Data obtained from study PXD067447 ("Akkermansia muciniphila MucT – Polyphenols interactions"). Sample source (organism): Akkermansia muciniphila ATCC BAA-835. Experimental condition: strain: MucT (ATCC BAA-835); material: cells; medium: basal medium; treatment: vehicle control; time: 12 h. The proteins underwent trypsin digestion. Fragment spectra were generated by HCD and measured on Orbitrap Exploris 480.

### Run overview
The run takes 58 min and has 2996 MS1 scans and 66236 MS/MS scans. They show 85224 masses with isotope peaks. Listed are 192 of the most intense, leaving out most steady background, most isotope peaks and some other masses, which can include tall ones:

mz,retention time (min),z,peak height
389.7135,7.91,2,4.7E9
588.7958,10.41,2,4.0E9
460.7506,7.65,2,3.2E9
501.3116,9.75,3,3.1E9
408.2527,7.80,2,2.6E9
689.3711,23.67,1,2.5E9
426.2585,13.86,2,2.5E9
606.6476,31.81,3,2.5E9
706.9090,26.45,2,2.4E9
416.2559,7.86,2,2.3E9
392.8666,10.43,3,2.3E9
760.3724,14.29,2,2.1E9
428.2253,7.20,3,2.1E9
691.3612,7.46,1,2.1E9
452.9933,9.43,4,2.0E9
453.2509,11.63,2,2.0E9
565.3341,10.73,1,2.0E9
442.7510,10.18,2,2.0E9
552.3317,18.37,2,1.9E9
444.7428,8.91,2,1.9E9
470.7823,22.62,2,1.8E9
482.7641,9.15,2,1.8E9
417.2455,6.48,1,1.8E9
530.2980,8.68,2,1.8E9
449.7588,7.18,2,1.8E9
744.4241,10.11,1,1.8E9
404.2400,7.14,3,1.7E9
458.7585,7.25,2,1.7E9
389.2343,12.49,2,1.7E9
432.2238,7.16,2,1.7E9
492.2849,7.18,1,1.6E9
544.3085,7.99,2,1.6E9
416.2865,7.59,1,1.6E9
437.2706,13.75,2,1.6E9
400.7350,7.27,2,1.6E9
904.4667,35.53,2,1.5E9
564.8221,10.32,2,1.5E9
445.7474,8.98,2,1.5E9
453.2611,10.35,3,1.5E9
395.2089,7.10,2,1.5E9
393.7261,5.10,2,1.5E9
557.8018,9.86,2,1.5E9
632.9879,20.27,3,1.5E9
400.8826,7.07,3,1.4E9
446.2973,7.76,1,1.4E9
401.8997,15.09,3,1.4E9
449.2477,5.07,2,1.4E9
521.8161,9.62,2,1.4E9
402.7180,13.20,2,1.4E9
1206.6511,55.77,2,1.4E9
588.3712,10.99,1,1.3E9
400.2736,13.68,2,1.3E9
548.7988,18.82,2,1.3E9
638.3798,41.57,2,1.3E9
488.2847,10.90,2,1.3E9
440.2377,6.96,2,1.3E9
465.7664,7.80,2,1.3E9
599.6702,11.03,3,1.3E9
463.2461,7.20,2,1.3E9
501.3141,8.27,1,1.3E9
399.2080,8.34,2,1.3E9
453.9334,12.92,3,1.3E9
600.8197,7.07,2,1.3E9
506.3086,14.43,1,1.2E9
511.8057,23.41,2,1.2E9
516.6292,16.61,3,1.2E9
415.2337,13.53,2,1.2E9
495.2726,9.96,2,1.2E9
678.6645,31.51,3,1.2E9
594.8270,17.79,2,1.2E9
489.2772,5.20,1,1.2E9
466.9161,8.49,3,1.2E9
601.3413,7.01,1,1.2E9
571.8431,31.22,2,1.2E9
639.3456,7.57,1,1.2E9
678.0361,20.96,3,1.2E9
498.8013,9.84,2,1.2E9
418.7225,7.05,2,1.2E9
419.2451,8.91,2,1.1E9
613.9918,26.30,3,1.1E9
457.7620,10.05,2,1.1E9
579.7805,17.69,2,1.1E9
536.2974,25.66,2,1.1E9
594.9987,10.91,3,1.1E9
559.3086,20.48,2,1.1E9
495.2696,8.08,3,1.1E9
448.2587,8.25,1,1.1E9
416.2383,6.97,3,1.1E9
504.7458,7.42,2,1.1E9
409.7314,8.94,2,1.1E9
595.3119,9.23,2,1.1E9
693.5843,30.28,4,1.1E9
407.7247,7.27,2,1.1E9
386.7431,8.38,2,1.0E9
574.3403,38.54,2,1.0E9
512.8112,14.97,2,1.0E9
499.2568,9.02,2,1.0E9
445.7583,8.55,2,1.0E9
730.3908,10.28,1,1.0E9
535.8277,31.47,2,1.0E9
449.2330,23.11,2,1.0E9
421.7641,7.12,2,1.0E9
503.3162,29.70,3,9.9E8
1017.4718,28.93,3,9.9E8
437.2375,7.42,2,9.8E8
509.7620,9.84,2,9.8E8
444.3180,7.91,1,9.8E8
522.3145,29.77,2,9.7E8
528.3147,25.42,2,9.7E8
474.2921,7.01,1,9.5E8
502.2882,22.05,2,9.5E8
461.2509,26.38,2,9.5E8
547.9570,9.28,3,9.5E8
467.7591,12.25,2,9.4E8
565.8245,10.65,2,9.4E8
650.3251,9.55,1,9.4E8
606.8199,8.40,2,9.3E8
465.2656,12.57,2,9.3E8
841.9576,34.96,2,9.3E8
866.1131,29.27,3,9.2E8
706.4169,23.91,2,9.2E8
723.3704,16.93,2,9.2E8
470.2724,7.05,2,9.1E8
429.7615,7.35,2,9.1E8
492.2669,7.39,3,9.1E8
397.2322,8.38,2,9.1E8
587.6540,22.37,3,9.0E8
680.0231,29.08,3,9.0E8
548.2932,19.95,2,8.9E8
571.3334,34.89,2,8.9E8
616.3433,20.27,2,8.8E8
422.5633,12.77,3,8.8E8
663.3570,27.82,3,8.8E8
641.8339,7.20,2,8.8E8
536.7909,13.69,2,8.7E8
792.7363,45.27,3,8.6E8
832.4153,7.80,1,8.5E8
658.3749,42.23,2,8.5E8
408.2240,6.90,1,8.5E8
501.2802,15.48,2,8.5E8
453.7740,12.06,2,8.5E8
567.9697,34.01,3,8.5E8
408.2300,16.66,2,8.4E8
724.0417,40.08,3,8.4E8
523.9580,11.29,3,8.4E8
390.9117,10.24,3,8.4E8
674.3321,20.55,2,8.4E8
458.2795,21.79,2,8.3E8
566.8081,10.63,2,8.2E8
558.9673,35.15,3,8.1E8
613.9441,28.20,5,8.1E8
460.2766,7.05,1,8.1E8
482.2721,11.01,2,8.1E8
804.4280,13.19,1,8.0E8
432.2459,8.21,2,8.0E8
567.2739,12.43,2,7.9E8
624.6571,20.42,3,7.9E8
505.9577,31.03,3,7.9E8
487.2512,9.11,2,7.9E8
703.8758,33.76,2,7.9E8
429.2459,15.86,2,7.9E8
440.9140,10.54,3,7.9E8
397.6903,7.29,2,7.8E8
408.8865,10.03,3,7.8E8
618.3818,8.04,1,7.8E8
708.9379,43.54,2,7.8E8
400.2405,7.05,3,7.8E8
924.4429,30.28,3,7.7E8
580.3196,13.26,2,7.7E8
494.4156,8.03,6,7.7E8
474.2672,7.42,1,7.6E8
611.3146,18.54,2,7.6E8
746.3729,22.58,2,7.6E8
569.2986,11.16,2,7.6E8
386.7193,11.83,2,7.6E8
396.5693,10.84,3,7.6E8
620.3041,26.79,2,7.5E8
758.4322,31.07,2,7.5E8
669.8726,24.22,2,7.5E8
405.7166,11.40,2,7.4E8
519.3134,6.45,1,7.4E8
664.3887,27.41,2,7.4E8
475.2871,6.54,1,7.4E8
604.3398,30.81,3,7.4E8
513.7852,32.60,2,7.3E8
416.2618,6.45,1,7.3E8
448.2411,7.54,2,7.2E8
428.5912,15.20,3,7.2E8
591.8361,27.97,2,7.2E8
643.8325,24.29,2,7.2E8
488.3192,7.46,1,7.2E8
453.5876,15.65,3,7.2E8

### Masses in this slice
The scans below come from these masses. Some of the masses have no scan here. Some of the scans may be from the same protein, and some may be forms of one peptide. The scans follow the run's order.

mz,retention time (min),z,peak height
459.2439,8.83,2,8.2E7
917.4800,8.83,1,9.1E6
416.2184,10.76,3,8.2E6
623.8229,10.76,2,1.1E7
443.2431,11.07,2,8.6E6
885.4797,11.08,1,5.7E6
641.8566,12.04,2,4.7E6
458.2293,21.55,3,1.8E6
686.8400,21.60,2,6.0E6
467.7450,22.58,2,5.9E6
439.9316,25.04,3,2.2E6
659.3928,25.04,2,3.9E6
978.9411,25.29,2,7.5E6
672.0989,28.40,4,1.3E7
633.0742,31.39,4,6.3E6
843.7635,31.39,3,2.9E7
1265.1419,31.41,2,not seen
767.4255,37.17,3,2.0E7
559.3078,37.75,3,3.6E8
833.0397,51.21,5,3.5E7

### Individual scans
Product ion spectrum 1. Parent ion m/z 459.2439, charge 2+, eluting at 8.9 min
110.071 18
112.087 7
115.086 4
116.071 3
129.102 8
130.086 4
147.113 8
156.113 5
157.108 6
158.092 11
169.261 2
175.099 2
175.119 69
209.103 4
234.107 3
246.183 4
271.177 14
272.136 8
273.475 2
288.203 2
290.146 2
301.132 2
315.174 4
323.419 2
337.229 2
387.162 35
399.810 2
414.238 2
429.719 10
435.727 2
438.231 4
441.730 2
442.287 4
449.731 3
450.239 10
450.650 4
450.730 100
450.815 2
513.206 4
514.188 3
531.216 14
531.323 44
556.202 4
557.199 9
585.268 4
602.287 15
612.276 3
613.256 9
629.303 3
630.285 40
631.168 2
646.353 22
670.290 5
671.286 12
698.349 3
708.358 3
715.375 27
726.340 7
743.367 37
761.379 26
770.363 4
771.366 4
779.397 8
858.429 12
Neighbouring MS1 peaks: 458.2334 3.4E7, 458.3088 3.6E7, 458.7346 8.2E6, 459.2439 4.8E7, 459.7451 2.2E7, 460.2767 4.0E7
Putative peptide: RDDGSVLR (99%)
Peak annotations:
m/z 112.087: imm. R-NH3
m/z 157.108: y1-H2O
m/z 158.092: y1-NH3
m/z 175.119: y1
m/z 271.177: y2-NH3
m/z 272.136: b2
m/z 288.203: y2
m/z 387.162: b3
m/z 450.239: precursor-H2O^2
m/z 450.730: precursor-NH3^2
m/z 513.206: b5-H2O
m/z 514.188: b5-NH3
m/z 531.216: b5
m/z 531.323: y5
m/z 602.287: a6
m/z 612.276: b6-H2O
m/z 613.256: b6-NH3
m/z 630.285: b6
m/z 646.353: y6
m/z 715.375: a7
m/z 726.340: b7-NH3
m/z 743.367: b7
m/z 761.379: y7

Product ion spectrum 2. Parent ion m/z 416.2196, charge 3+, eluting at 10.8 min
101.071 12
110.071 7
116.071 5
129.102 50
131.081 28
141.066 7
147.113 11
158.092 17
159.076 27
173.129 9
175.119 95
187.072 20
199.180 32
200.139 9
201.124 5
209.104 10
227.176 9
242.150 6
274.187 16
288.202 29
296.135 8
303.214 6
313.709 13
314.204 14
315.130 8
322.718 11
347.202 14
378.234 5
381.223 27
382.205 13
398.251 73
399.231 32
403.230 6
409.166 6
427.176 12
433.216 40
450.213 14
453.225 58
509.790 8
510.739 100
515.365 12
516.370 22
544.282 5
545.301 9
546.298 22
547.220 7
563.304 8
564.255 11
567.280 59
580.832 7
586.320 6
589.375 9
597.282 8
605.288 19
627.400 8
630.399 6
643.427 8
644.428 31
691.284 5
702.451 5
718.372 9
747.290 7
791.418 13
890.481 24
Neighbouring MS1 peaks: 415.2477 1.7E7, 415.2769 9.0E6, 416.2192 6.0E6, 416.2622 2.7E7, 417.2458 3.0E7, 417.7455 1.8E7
Putative peptide: LLDSGSRDEVR (99%)
Peak annotations:
m/z 158.092: y1-NH3
m/z 175.119: y1
m/z 199.180: a2
m/z 227.176: b2
m/z 274.187: y2
m/z 314.204: a3
m/z 403.230: y3
m/z 453.225: y8^2
m/z 510.739: y9^2
m/z 567.280: y10^2
Probably co-isolated: SAAKVEVDTTVK/3 at m/z 416.57, with y1 147.113, b2 159.076, y5 563.304, b6 586.320, y7 791.418, y8 890.481

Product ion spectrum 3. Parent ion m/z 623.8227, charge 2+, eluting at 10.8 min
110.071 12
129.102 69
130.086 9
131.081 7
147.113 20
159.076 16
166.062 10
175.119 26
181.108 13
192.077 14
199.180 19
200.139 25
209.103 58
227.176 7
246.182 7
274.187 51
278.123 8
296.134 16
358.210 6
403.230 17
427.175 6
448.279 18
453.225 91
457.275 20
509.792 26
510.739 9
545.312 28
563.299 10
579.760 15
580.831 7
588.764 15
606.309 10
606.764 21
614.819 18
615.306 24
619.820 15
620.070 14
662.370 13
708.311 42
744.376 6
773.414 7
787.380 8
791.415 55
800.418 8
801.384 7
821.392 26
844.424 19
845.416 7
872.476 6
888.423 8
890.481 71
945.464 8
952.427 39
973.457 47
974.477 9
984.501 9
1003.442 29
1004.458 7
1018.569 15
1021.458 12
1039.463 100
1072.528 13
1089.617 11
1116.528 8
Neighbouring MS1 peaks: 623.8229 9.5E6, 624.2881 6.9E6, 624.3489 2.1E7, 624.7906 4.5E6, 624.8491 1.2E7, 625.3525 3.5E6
Same neutral mass as scan 2, at another charge and at about the same time. Recurring here: that scan's b2, y1, y2, y3, y8^2 and y9^2.
Putative peptide: LLDSGSRDEVR (99%)
Peak annotations:
m/z 175.119: y1
m/z 199.180: a2
m/z 227.176: b2
m/z 274.187: y2
m/z 403.230: y3
m/z 453.225: y8^2
m/z 510.739: y9^2
m/z 614.819: precursor-H2O^2
m/z 615.306: precursor-NH3^2
m/z 801.384: y7-NH3
m/z 888.423: y8-NH3
m/z 945.464: a9
m/z 973.457: b9
m/z 1003.442: y9-NH3
m/z 1072.528: b10
m/z 1116.528: y10-NH3
Probably co-isolated: SAAKVEVDTTVK/2 at m/z 624.34, with y1 147.113, b2 159.076, y2 246.182, b4 358.210, y4 448.279, b5 457.275, y5 563.299, y6 662.370, y7 791.415, b8 800.418, y8 890.481, y10 1089.617

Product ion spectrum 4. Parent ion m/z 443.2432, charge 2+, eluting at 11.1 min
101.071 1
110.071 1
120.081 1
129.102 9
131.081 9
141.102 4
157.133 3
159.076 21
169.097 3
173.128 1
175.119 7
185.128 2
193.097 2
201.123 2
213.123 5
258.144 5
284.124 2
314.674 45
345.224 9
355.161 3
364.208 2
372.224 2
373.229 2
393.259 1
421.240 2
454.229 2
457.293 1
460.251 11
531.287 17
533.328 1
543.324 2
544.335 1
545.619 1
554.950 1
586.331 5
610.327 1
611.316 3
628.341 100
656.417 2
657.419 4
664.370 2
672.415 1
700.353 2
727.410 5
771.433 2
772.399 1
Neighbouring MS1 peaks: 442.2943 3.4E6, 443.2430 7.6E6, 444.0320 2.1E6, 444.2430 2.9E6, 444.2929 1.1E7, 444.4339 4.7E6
Putative peptide: SAVPADAVR (99%)
Peak annotations:
m/z 131.081: a2
m/z 141.102: internal-PA-CO
m/z 159.076: b2
m/z 169.097: internal-PA
m/z 175.119: y1
m/z 258.144: b3
m/z 284.124: internal-PAD
m/z 314.674: y6^2
m/z 345.224: y3
m/z 355.161: internal-PADA
m/z 364.208: y7^2
m/z 454.229: internal-PADAV
m/z 460.251: y4
m/z 531.287: y5
m/z 610.327: y6-H2O
m/z 611.316: y6-NH3
m/z 628.341: y6
m/z 727.410: y7

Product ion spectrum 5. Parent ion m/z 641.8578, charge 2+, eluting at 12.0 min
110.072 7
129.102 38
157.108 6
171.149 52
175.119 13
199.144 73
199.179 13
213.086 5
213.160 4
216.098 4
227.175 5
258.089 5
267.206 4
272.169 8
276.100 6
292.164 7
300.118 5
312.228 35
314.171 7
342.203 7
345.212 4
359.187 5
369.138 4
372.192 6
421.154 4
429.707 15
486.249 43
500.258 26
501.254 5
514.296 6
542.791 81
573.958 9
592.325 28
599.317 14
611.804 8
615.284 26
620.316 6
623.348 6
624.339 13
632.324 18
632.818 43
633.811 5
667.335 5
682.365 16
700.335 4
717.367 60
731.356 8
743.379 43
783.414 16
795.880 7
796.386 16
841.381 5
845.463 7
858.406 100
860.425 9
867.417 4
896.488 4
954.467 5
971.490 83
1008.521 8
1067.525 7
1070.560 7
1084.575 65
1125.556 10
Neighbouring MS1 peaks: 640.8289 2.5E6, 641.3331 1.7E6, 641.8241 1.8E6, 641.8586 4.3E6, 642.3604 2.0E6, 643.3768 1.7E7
Putative peptide: VVIIDKDNNPR (99%)
Peak annotations:
m/z 157.108: y1-H2O
m/z 171.149: a2
m/z 175.119: y1
m/z 199.144: b2
m/z 199.179: internal-II-CO
m/z 213.160: internal-VI
m/z 227.175: internal-II
m/z 272.169: y2
m/z 312.228: b3
m/z 342.203: internal-IID
m/z 372.192: y6^2
m/z 429.707: y7^2
m/z 486.249: y8^2
m/z 500.258: y4
m/z 542.791: y9^2
m/z 592.325: y10^2
m/z 615.284: y5
m/z 743.379: y6
m/z 841.381: y7-NH3
m/z 858.406: y7
m/z 954.467: y8-NH3
m/z 971.490: y8
m/z 1084.575: y9

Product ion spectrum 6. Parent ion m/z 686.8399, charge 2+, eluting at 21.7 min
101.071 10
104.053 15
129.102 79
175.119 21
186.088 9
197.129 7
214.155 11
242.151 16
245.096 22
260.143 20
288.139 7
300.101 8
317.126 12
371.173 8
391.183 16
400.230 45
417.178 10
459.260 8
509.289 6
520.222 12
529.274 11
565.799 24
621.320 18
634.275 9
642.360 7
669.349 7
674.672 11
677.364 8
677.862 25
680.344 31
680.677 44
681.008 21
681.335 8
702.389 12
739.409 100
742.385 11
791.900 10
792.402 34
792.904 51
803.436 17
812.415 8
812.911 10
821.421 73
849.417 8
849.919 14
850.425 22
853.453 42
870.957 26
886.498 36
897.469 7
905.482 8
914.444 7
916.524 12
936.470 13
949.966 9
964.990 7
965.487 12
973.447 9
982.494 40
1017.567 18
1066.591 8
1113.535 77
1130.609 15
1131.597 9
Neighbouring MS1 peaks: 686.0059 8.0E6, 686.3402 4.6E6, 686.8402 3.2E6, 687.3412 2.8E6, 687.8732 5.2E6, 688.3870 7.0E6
Putative peptide: MKMENPLEPAGR (99%)
Peak annotations:
m/z 104.053: imm. M
m/z 175.119: y1
m/z 260.143: b2
m/z 391.183: b3
m/z 400.230: y4
m/z 520.222: b4
m/z 529.274: y5
m/z 621.320: y11^2
m/z 642.360: y6
m/z 739.409: y7
m/z 853.453: y8
m/z 973.447: b8
m/z 982.494: y9
m/z 1113.535: y10
Probably co-isolated: GALLTLTGKEAAAR/2 at m/z 686.40, with b3 242.151, y7 702.389, y8 803.436, y9 916.524, y10 1017.567

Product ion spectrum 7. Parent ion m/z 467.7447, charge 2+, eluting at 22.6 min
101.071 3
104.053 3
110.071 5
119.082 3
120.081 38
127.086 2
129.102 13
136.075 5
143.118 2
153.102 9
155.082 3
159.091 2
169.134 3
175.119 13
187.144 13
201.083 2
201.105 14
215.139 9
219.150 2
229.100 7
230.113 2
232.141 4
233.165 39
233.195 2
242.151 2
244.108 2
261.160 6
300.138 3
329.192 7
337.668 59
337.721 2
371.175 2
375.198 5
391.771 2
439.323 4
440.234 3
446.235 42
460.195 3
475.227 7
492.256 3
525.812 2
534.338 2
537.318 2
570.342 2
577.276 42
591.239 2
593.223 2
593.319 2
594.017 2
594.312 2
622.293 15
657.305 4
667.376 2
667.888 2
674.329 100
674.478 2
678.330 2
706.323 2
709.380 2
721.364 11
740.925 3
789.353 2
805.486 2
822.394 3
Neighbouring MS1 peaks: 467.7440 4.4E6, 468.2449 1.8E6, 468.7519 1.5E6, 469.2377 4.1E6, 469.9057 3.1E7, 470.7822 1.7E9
Putative peptide: FLPMAAER (99%)
Peak annotations:
m/z 104.053: imm. M
m/z 120.081: imm. F
m/z 175.119: y1
m/z 201.105: internal-PM-CO
m/z 229.100: internal-PM
m/z 233.165: a2
m/z 261.160: b2
m/z 300.138: internal-PMA
m/z 337.668: y6^2
m/z 371.175: internal-PMAA
m/z 375.198: y3
m/z 446.235: y4
m/z 577.276: y5
m/z 657.305: y6-NH3
m/z 674.329: y6
Probably co-isolated: DRGMMLTTYPGR/3 at m/z 466.56, with y2 232.141, y3 329.192, b4 460.195, y4 492.256, b5 591.239

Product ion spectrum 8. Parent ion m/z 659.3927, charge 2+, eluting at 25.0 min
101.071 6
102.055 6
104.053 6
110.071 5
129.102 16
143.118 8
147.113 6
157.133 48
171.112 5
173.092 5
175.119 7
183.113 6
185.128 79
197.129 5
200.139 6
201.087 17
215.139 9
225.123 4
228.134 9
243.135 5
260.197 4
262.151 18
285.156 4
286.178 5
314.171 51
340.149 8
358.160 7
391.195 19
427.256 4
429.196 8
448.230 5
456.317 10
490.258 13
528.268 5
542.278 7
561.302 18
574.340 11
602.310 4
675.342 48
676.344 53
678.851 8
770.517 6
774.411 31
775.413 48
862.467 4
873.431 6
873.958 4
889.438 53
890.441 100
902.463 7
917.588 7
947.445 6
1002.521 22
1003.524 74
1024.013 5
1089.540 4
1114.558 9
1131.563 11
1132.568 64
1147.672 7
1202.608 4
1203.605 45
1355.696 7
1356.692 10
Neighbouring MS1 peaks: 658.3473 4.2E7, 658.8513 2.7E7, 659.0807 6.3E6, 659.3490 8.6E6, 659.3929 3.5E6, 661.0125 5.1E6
Putative peptide: AVTEFSKVPVLK (90%)
Peak annotations:
m/z 102.055: imm. E
m/z 129.102: y1-H2O
m/z 143.118: a2
m/z 147.113: y1
m/z 171.112: b2
m/z 260.197: y2
m/z 456.317: y4
m/z 574.340: y10^2
m/z 770.517: y7
m/z 862.467: b8
m/z 917.588: y8
m/z 1147.672: y10

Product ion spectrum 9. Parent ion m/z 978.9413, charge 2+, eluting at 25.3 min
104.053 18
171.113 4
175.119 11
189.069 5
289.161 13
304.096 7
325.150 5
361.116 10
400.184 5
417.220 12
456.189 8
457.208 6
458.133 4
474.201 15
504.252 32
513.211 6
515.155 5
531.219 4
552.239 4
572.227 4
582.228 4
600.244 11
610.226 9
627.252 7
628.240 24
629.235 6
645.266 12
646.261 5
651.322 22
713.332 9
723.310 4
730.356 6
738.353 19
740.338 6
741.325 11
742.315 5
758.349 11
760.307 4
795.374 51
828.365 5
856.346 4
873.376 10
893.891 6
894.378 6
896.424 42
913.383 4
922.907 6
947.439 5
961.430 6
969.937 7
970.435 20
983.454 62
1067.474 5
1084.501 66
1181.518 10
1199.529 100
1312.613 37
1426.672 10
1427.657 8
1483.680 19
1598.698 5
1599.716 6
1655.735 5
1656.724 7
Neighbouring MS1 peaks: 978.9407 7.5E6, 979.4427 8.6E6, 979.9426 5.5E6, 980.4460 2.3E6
Putative peptide: LGMGDGNLDTSTGSFSQNR (99%)
Peak annotations:
m/z 104.053: imm. M
m/z 171.113: b2
m/z 175.119: y1
m/z 189.069: internal-GM
m/z 289.161: y2
m/z 304.096: internal-MGD
m/z 361.116: internal-GMGD
m/z 400.184: internal-DGNL
m/z 417.220: y3
m/z 456.189: b5-H2O
m/z 474.201: b5
m/z 504.252: y4
m/z 513.211: b6-H2O
m/z 531.219: b6
m/z 627.252: b7-H2O
m/z 628.240: b7-NH3
m/z 645.266: b7
m/z 651.322: y5
m/z 730.356: a8
m/z 738.353: y6
m/z 740.338: b8-H2O
m/z 741.325: b8-NH3
m/z 758.349: b8
m/z 795.374: y7
m/z 828.365: y16^2
m/z 856.346: b9-NH3
m/z 873.376: b9
m/z 893.891: y17^2
m/z 896.424: y8
m/z 913.383: y18-H2O^2
m/z 969.937: precursor-H2O^2
m/z 983.454: y9
m/z 1067.474: y10-NH3
m/z 1084.501: y10
m/z 1181.518: y11-H2O
m/z 1199.529: y11
m/z 1312.613: y12
m/z 1483.680: y14
m/z 1598.698: y15
m/z 1655.735: y16

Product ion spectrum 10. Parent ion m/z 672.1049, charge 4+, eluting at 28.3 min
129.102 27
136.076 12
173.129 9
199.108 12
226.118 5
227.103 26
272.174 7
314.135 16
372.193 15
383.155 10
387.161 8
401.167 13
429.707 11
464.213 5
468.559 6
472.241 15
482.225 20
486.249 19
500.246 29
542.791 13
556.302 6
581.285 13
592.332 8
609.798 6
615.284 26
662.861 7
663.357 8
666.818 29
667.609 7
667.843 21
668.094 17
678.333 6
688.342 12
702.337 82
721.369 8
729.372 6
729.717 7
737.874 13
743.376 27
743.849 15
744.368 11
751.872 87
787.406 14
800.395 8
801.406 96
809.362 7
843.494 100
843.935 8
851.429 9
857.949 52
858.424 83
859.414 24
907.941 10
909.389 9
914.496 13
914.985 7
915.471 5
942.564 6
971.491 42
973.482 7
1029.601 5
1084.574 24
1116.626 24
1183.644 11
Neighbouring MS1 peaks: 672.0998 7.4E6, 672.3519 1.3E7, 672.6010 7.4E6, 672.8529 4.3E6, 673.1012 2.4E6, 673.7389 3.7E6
Compared with scan 5, this peptide measures about 1402.69 Da heavier. Shared peaks include that scan's y2, y5, y7^2, y8, y8^2, y9, y9^2 and y10^2.
Putative peptide: RDDGSVLRFDGNAVVIIDKDNNPR (90%)
Peak annotations:
m/z 272.174: y2
m/z 387.161: b3
m/z 429.707: y7^2
m/z 468.559: b13^3
m/z 472.241: internal-IDKD
m/z 486.249: y8^2
m/z 542.791: y9^2
m/z 581.285: b10^2
m/z 592.332: y10^2
m/z 609.798: b11^2
m/z 615.284: y5
m/z 666.818: b12^2
m/z 667.843: precursor-NH3^4
m/z 668.094: precursor-NH3^4 13C
m/z 702.337: b13^2
m/z 729.372: b20^3
m/z 743.376: b7
m/z 751.872: b14^2
m/z 801.406: b15^2
m/z 857.949: b16^2
m/z 914.496: b17^2
m/z 971.491: y8
m/z 1084.574: y9
m/z 1183.644: y10

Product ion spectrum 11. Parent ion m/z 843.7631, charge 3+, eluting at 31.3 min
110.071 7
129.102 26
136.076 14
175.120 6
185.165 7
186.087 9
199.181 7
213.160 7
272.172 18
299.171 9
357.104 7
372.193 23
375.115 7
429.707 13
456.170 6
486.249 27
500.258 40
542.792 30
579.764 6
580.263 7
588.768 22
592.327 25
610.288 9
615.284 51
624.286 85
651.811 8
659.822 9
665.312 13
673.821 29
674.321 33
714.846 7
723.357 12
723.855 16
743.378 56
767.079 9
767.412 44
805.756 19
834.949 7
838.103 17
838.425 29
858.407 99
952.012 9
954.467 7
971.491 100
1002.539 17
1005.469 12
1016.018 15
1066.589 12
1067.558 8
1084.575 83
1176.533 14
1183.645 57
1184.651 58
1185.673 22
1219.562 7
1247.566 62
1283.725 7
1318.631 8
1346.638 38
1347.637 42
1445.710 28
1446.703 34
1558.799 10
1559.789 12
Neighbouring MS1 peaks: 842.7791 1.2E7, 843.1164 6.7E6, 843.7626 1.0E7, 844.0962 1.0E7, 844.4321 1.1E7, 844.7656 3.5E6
Relative to scan 10, this peptide measures about 156.12 Da lighter. Shared peaks include that scan's y5, y7^2, y8, y8^2, y9, y9^2, y10 and y10^2. Moved by the same mass, divided by the ion's charge: that scan's b12^2 to 588.768 (b11^2 here), b13^2 to 624.286 (b12^2 here), b14^2 to 673.821 (b13^2 here), b15^2 to 723.357 (b14^2 here).
Putative peptide: DDGSVLRFDGNAVVIIDKDNNPR (99%)
Peak annotations:
m/z 175.120: y1
m/z 185.165: internal-VL-CO
m/z 186.087: internal-NA
m/z 213.160: internal-VL
m/z 272.172: y2
m/z 357.104: b4-H2O
m/z 375.115: b4
m/z 429.707: y7^2
m/z 456.170: b5-H2O
m/z 486.249: y8^2
m/z 500.258: y4
m/z 542.792: y9^2
m/z 579.764: b11-H2O^2
m/z 580.263: b11-H2O^2 13C
m/z 588.768: b11^2
m/z 592.327: y10^2
m/z 615.284: y5
m/z 624.286: b12^2
m/z 665.312: b13-NH3^2
m/z 673.821: b13^2
m/z 674.321: b13^2 13C
m/z 714.846: b14-NH3^2
m/z 723.357: b14^2
m/z 723.855: b14^2 13C
m/z 767.079: y21^3
m/z 858.407: y7
m/z 954.467: y8-NH3
m/z 971.491: y8
m/z 1005.469: b9
m/z 1067.558: y9-NH3
m/z 1084.575: y9
m/z 1176.533: b11
m/z 1183.645: y10
m/z 1184.651: y10 13C
m/z 1247.566: b12
m/z 1346.638: b13
m/z 1347.637: b13 13C
m/z 1445.710: b14
m/z 1446.703: b14 13C
m/z 1558.799: b15
m/z 1559.789: b15 13C

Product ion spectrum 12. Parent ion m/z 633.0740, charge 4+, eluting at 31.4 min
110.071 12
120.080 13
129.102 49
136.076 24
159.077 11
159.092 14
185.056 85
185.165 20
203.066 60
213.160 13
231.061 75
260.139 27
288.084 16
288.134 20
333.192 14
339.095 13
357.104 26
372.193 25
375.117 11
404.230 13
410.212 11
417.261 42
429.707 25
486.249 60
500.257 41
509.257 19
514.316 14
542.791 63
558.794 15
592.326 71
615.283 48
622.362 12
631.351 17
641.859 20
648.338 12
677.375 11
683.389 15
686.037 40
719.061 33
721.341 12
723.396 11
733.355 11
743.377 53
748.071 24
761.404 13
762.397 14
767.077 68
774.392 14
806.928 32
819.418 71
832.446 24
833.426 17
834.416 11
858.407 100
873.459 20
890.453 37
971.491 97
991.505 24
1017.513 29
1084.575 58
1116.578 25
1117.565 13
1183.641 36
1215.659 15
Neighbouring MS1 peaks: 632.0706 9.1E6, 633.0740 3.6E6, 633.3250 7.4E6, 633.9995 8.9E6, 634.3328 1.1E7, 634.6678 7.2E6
The same neutral mass as scan 11, at another charge and at about the same time. The peaks in common include that scan's y7^2, y8, y8^2, y9, y9^2, y10, y10^2 and y21^3.
Putative peptide: DDGSVLRFDGNAVVIIDKDNNPR (99%)
Peak annotations:
m/z 120.080: imm. F
m/z 185.165: internal-VL-CO
m/z 203.066: a2
m/z 213.160: internal-VL
m/z 231.061: b2
m/z 288.084: b3
m/z 357.104: b4-H2O
m/z 375.117: b4
m/z 417.261: internal-LRF
m/z 429.707: y7^2
m/z 486.249: y8^2
m/z 500.257: y4
m/z 542.791: y9^2
m/z 592.326: y10^2
m/z 615.283: y5
m/z 641.859: y11^2
m/z 648.338: y17^3
m/z 677.375: y12^2
m/z 686.037: y18^3
m/z 719.061: y19^3
m/z 748.071: y20^3
m/z 767.077: y21^3
m/z 858.407: y7
m/z 971.491: y8
m/z 1084.575: y9
m/z 1183.641: y10
Probably co-isolated: TWKPLGPETAGMQVAWK/3 at m/z 634.00, with b2 288.134, y2 333.192, y3 404.230, b6 683.389, y6 762.397, y7 819.418, y8 890.453, y9 991.505

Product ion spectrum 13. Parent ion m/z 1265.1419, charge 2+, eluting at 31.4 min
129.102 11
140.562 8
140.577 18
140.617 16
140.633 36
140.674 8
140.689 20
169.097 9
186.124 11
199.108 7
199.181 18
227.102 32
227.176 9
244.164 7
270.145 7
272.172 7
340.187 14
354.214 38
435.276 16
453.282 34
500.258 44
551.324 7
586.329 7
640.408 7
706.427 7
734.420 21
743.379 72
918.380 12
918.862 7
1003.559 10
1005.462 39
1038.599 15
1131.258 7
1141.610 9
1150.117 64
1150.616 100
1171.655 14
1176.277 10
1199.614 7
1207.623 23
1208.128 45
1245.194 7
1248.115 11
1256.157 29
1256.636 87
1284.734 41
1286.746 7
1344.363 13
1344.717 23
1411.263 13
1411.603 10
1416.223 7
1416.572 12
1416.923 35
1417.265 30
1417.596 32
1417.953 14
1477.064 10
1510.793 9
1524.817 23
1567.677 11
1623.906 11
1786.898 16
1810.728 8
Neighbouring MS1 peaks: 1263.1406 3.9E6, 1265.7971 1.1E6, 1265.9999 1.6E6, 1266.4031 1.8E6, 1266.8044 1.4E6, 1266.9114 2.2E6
The same neutral mass as scan 11, at another charge and at about the same time. Recurring here: that scan's b9, y2 and y4.
Putative peptide: DDGSVLRFDGNAVVIIDKDNNPR (90%)
Peak annotations:
m/z 272.172: y2
m/z 500.258: y4
m/z 743.379: b7
m/z 1005.462: b9
m/z 1141.610: y21-NH3^2
m/z 1150.117: y21^2
m/z 1150.616: y21^2 13C
m/z 1207.623: y22^2
m/z 1208.128: y22^2 13C
m/z 1256.636: precursor-NH3^2
m/z 1524.817: y14
m/z 1786.898: b17

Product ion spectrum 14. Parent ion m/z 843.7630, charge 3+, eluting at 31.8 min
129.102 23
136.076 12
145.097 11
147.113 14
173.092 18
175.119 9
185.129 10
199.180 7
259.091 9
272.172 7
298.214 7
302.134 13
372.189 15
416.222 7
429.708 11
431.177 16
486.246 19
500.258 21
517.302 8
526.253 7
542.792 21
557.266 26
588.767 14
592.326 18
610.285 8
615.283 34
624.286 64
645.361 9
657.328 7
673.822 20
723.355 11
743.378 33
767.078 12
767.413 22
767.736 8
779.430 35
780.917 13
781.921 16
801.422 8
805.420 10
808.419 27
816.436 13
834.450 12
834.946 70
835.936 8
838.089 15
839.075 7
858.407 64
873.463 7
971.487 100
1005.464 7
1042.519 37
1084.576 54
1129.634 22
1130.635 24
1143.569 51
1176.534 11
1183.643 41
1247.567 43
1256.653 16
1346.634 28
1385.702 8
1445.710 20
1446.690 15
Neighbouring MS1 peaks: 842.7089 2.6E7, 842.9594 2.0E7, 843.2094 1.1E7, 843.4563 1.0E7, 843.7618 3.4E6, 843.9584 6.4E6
Same neutral mass as scan 12, at another charge and at about the same time. Shared peaks include that scan's y7^2, y8, y8^2, y9, y9^2, y10, y10^2 and y21^3.
Putative peptide: DDGSVLRFDGNAVVIIDKDNNPR (99%)
Peak annotations:
m/z 175.119: y1
m/z 272.172: y2
m/z 372.189: b7^2
m/z 429.708: y7^2
m/z 486.246: y8^2
m/z 500.258: y4
m/z 542.792: y9^2
m/z 588.767: b11^2
m/z 592.326: y10^2
m/z 615.283: y5
m/z 624.286: b12^2
m/z 673.822: b13^2
m/z 723.355: b14^2
m/z 767.078: y21^3
m/z 767.413: y21^3 13C
m/z 805.420: y22^3
m/z 838.089: precursor-NH3^3
m/z 858.407: y7
m/z 971.487: y8
m/z 1005.464: b9
m/z 1084.576: y9
m/z 1176.534: b11
m/z 1183.643: y10
m/z 1247.567: b12
m/z 1346.634: b13
m/z 1445.710: b14

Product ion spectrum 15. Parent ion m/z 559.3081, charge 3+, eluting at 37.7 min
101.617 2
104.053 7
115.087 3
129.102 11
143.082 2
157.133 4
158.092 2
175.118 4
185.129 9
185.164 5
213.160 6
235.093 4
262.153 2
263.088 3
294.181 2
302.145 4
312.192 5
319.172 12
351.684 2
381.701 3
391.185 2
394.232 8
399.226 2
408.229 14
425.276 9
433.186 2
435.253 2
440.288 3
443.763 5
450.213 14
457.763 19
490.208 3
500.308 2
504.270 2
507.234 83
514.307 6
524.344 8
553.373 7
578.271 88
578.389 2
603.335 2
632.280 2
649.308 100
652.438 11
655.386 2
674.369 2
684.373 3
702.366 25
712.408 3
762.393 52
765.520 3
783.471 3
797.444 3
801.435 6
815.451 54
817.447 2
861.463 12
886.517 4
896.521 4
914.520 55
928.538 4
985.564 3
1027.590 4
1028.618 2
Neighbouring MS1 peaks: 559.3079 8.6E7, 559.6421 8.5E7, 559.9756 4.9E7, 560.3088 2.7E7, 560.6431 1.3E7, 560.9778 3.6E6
Putative peptide: unassigned

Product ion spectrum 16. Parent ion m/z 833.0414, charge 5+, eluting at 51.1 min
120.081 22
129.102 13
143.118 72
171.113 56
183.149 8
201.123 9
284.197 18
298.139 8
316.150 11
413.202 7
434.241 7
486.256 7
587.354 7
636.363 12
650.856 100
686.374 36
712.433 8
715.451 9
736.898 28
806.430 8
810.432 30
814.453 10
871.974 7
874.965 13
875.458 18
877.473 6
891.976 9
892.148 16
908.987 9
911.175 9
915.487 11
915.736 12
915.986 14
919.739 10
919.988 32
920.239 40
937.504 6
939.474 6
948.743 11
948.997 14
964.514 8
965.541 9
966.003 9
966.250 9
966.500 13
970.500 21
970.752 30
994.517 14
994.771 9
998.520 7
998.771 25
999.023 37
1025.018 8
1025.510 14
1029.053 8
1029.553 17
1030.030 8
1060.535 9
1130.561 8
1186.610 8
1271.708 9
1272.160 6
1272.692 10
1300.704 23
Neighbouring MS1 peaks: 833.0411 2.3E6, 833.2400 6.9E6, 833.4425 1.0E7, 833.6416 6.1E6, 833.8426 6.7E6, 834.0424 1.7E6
Putative peptide: no peptide assigned

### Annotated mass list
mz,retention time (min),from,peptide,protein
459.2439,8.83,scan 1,RDDGSVLR,rplN
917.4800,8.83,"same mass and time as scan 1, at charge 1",RDDGSVLR,rplN
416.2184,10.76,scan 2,LLDSGSRDEVR,proA
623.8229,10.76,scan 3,LLDSGSRDEVR,proA
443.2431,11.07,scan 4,SAVPADAVR,proA
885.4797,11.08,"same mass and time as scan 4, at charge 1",SAVPADAVR,proA
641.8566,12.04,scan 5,VVIIDKDNNPR,rplN
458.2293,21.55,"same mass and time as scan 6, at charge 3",MKMENPLEPAGR,proA
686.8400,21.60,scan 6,MKMENPLEPAGR,proA
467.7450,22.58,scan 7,FLPMAAER,proA
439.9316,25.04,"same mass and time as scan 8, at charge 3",AVTEFSKVPVLK,proA
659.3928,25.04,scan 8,AVTEFSKVPVLK,proA
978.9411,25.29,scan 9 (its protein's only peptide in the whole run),LGMGDGNLDTSTGSFSQNR,Ice-binding protein C-terminal domain-containing protein (B2UMA9) (rests on one peptide)
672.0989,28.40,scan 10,RDDGSVLRFDGNAVVIIDKDNNPR,rplN
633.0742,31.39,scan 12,DDGSVLRFDGNAVVIIDKDNNPR,rplN
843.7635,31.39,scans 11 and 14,DDGSVLRFDGNAVVIIDKDNNPR,rplN
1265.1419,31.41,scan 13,DDGSVLRFDGNAVVIIDKDNNPR,rplN
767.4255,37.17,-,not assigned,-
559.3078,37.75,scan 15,not assigned,-
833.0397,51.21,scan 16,not assigned,-

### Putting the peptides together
- Scans 1, 5, 10, 11, 12, 13 and 14: 4 peptides of Large ribosomal subunit protein uL14 (rplN, B2UMS9). These scans cover residues 70-93 of its 121 residues.
- Scans 2, 3, 4, 6, 7 and 8: 5 peptides of Gamma-glutamyl phosphate reductase (proA, B2UNZ6). These scans cover residues 1-12, 171-190, 213-224 and 274-281 of its 429 residues.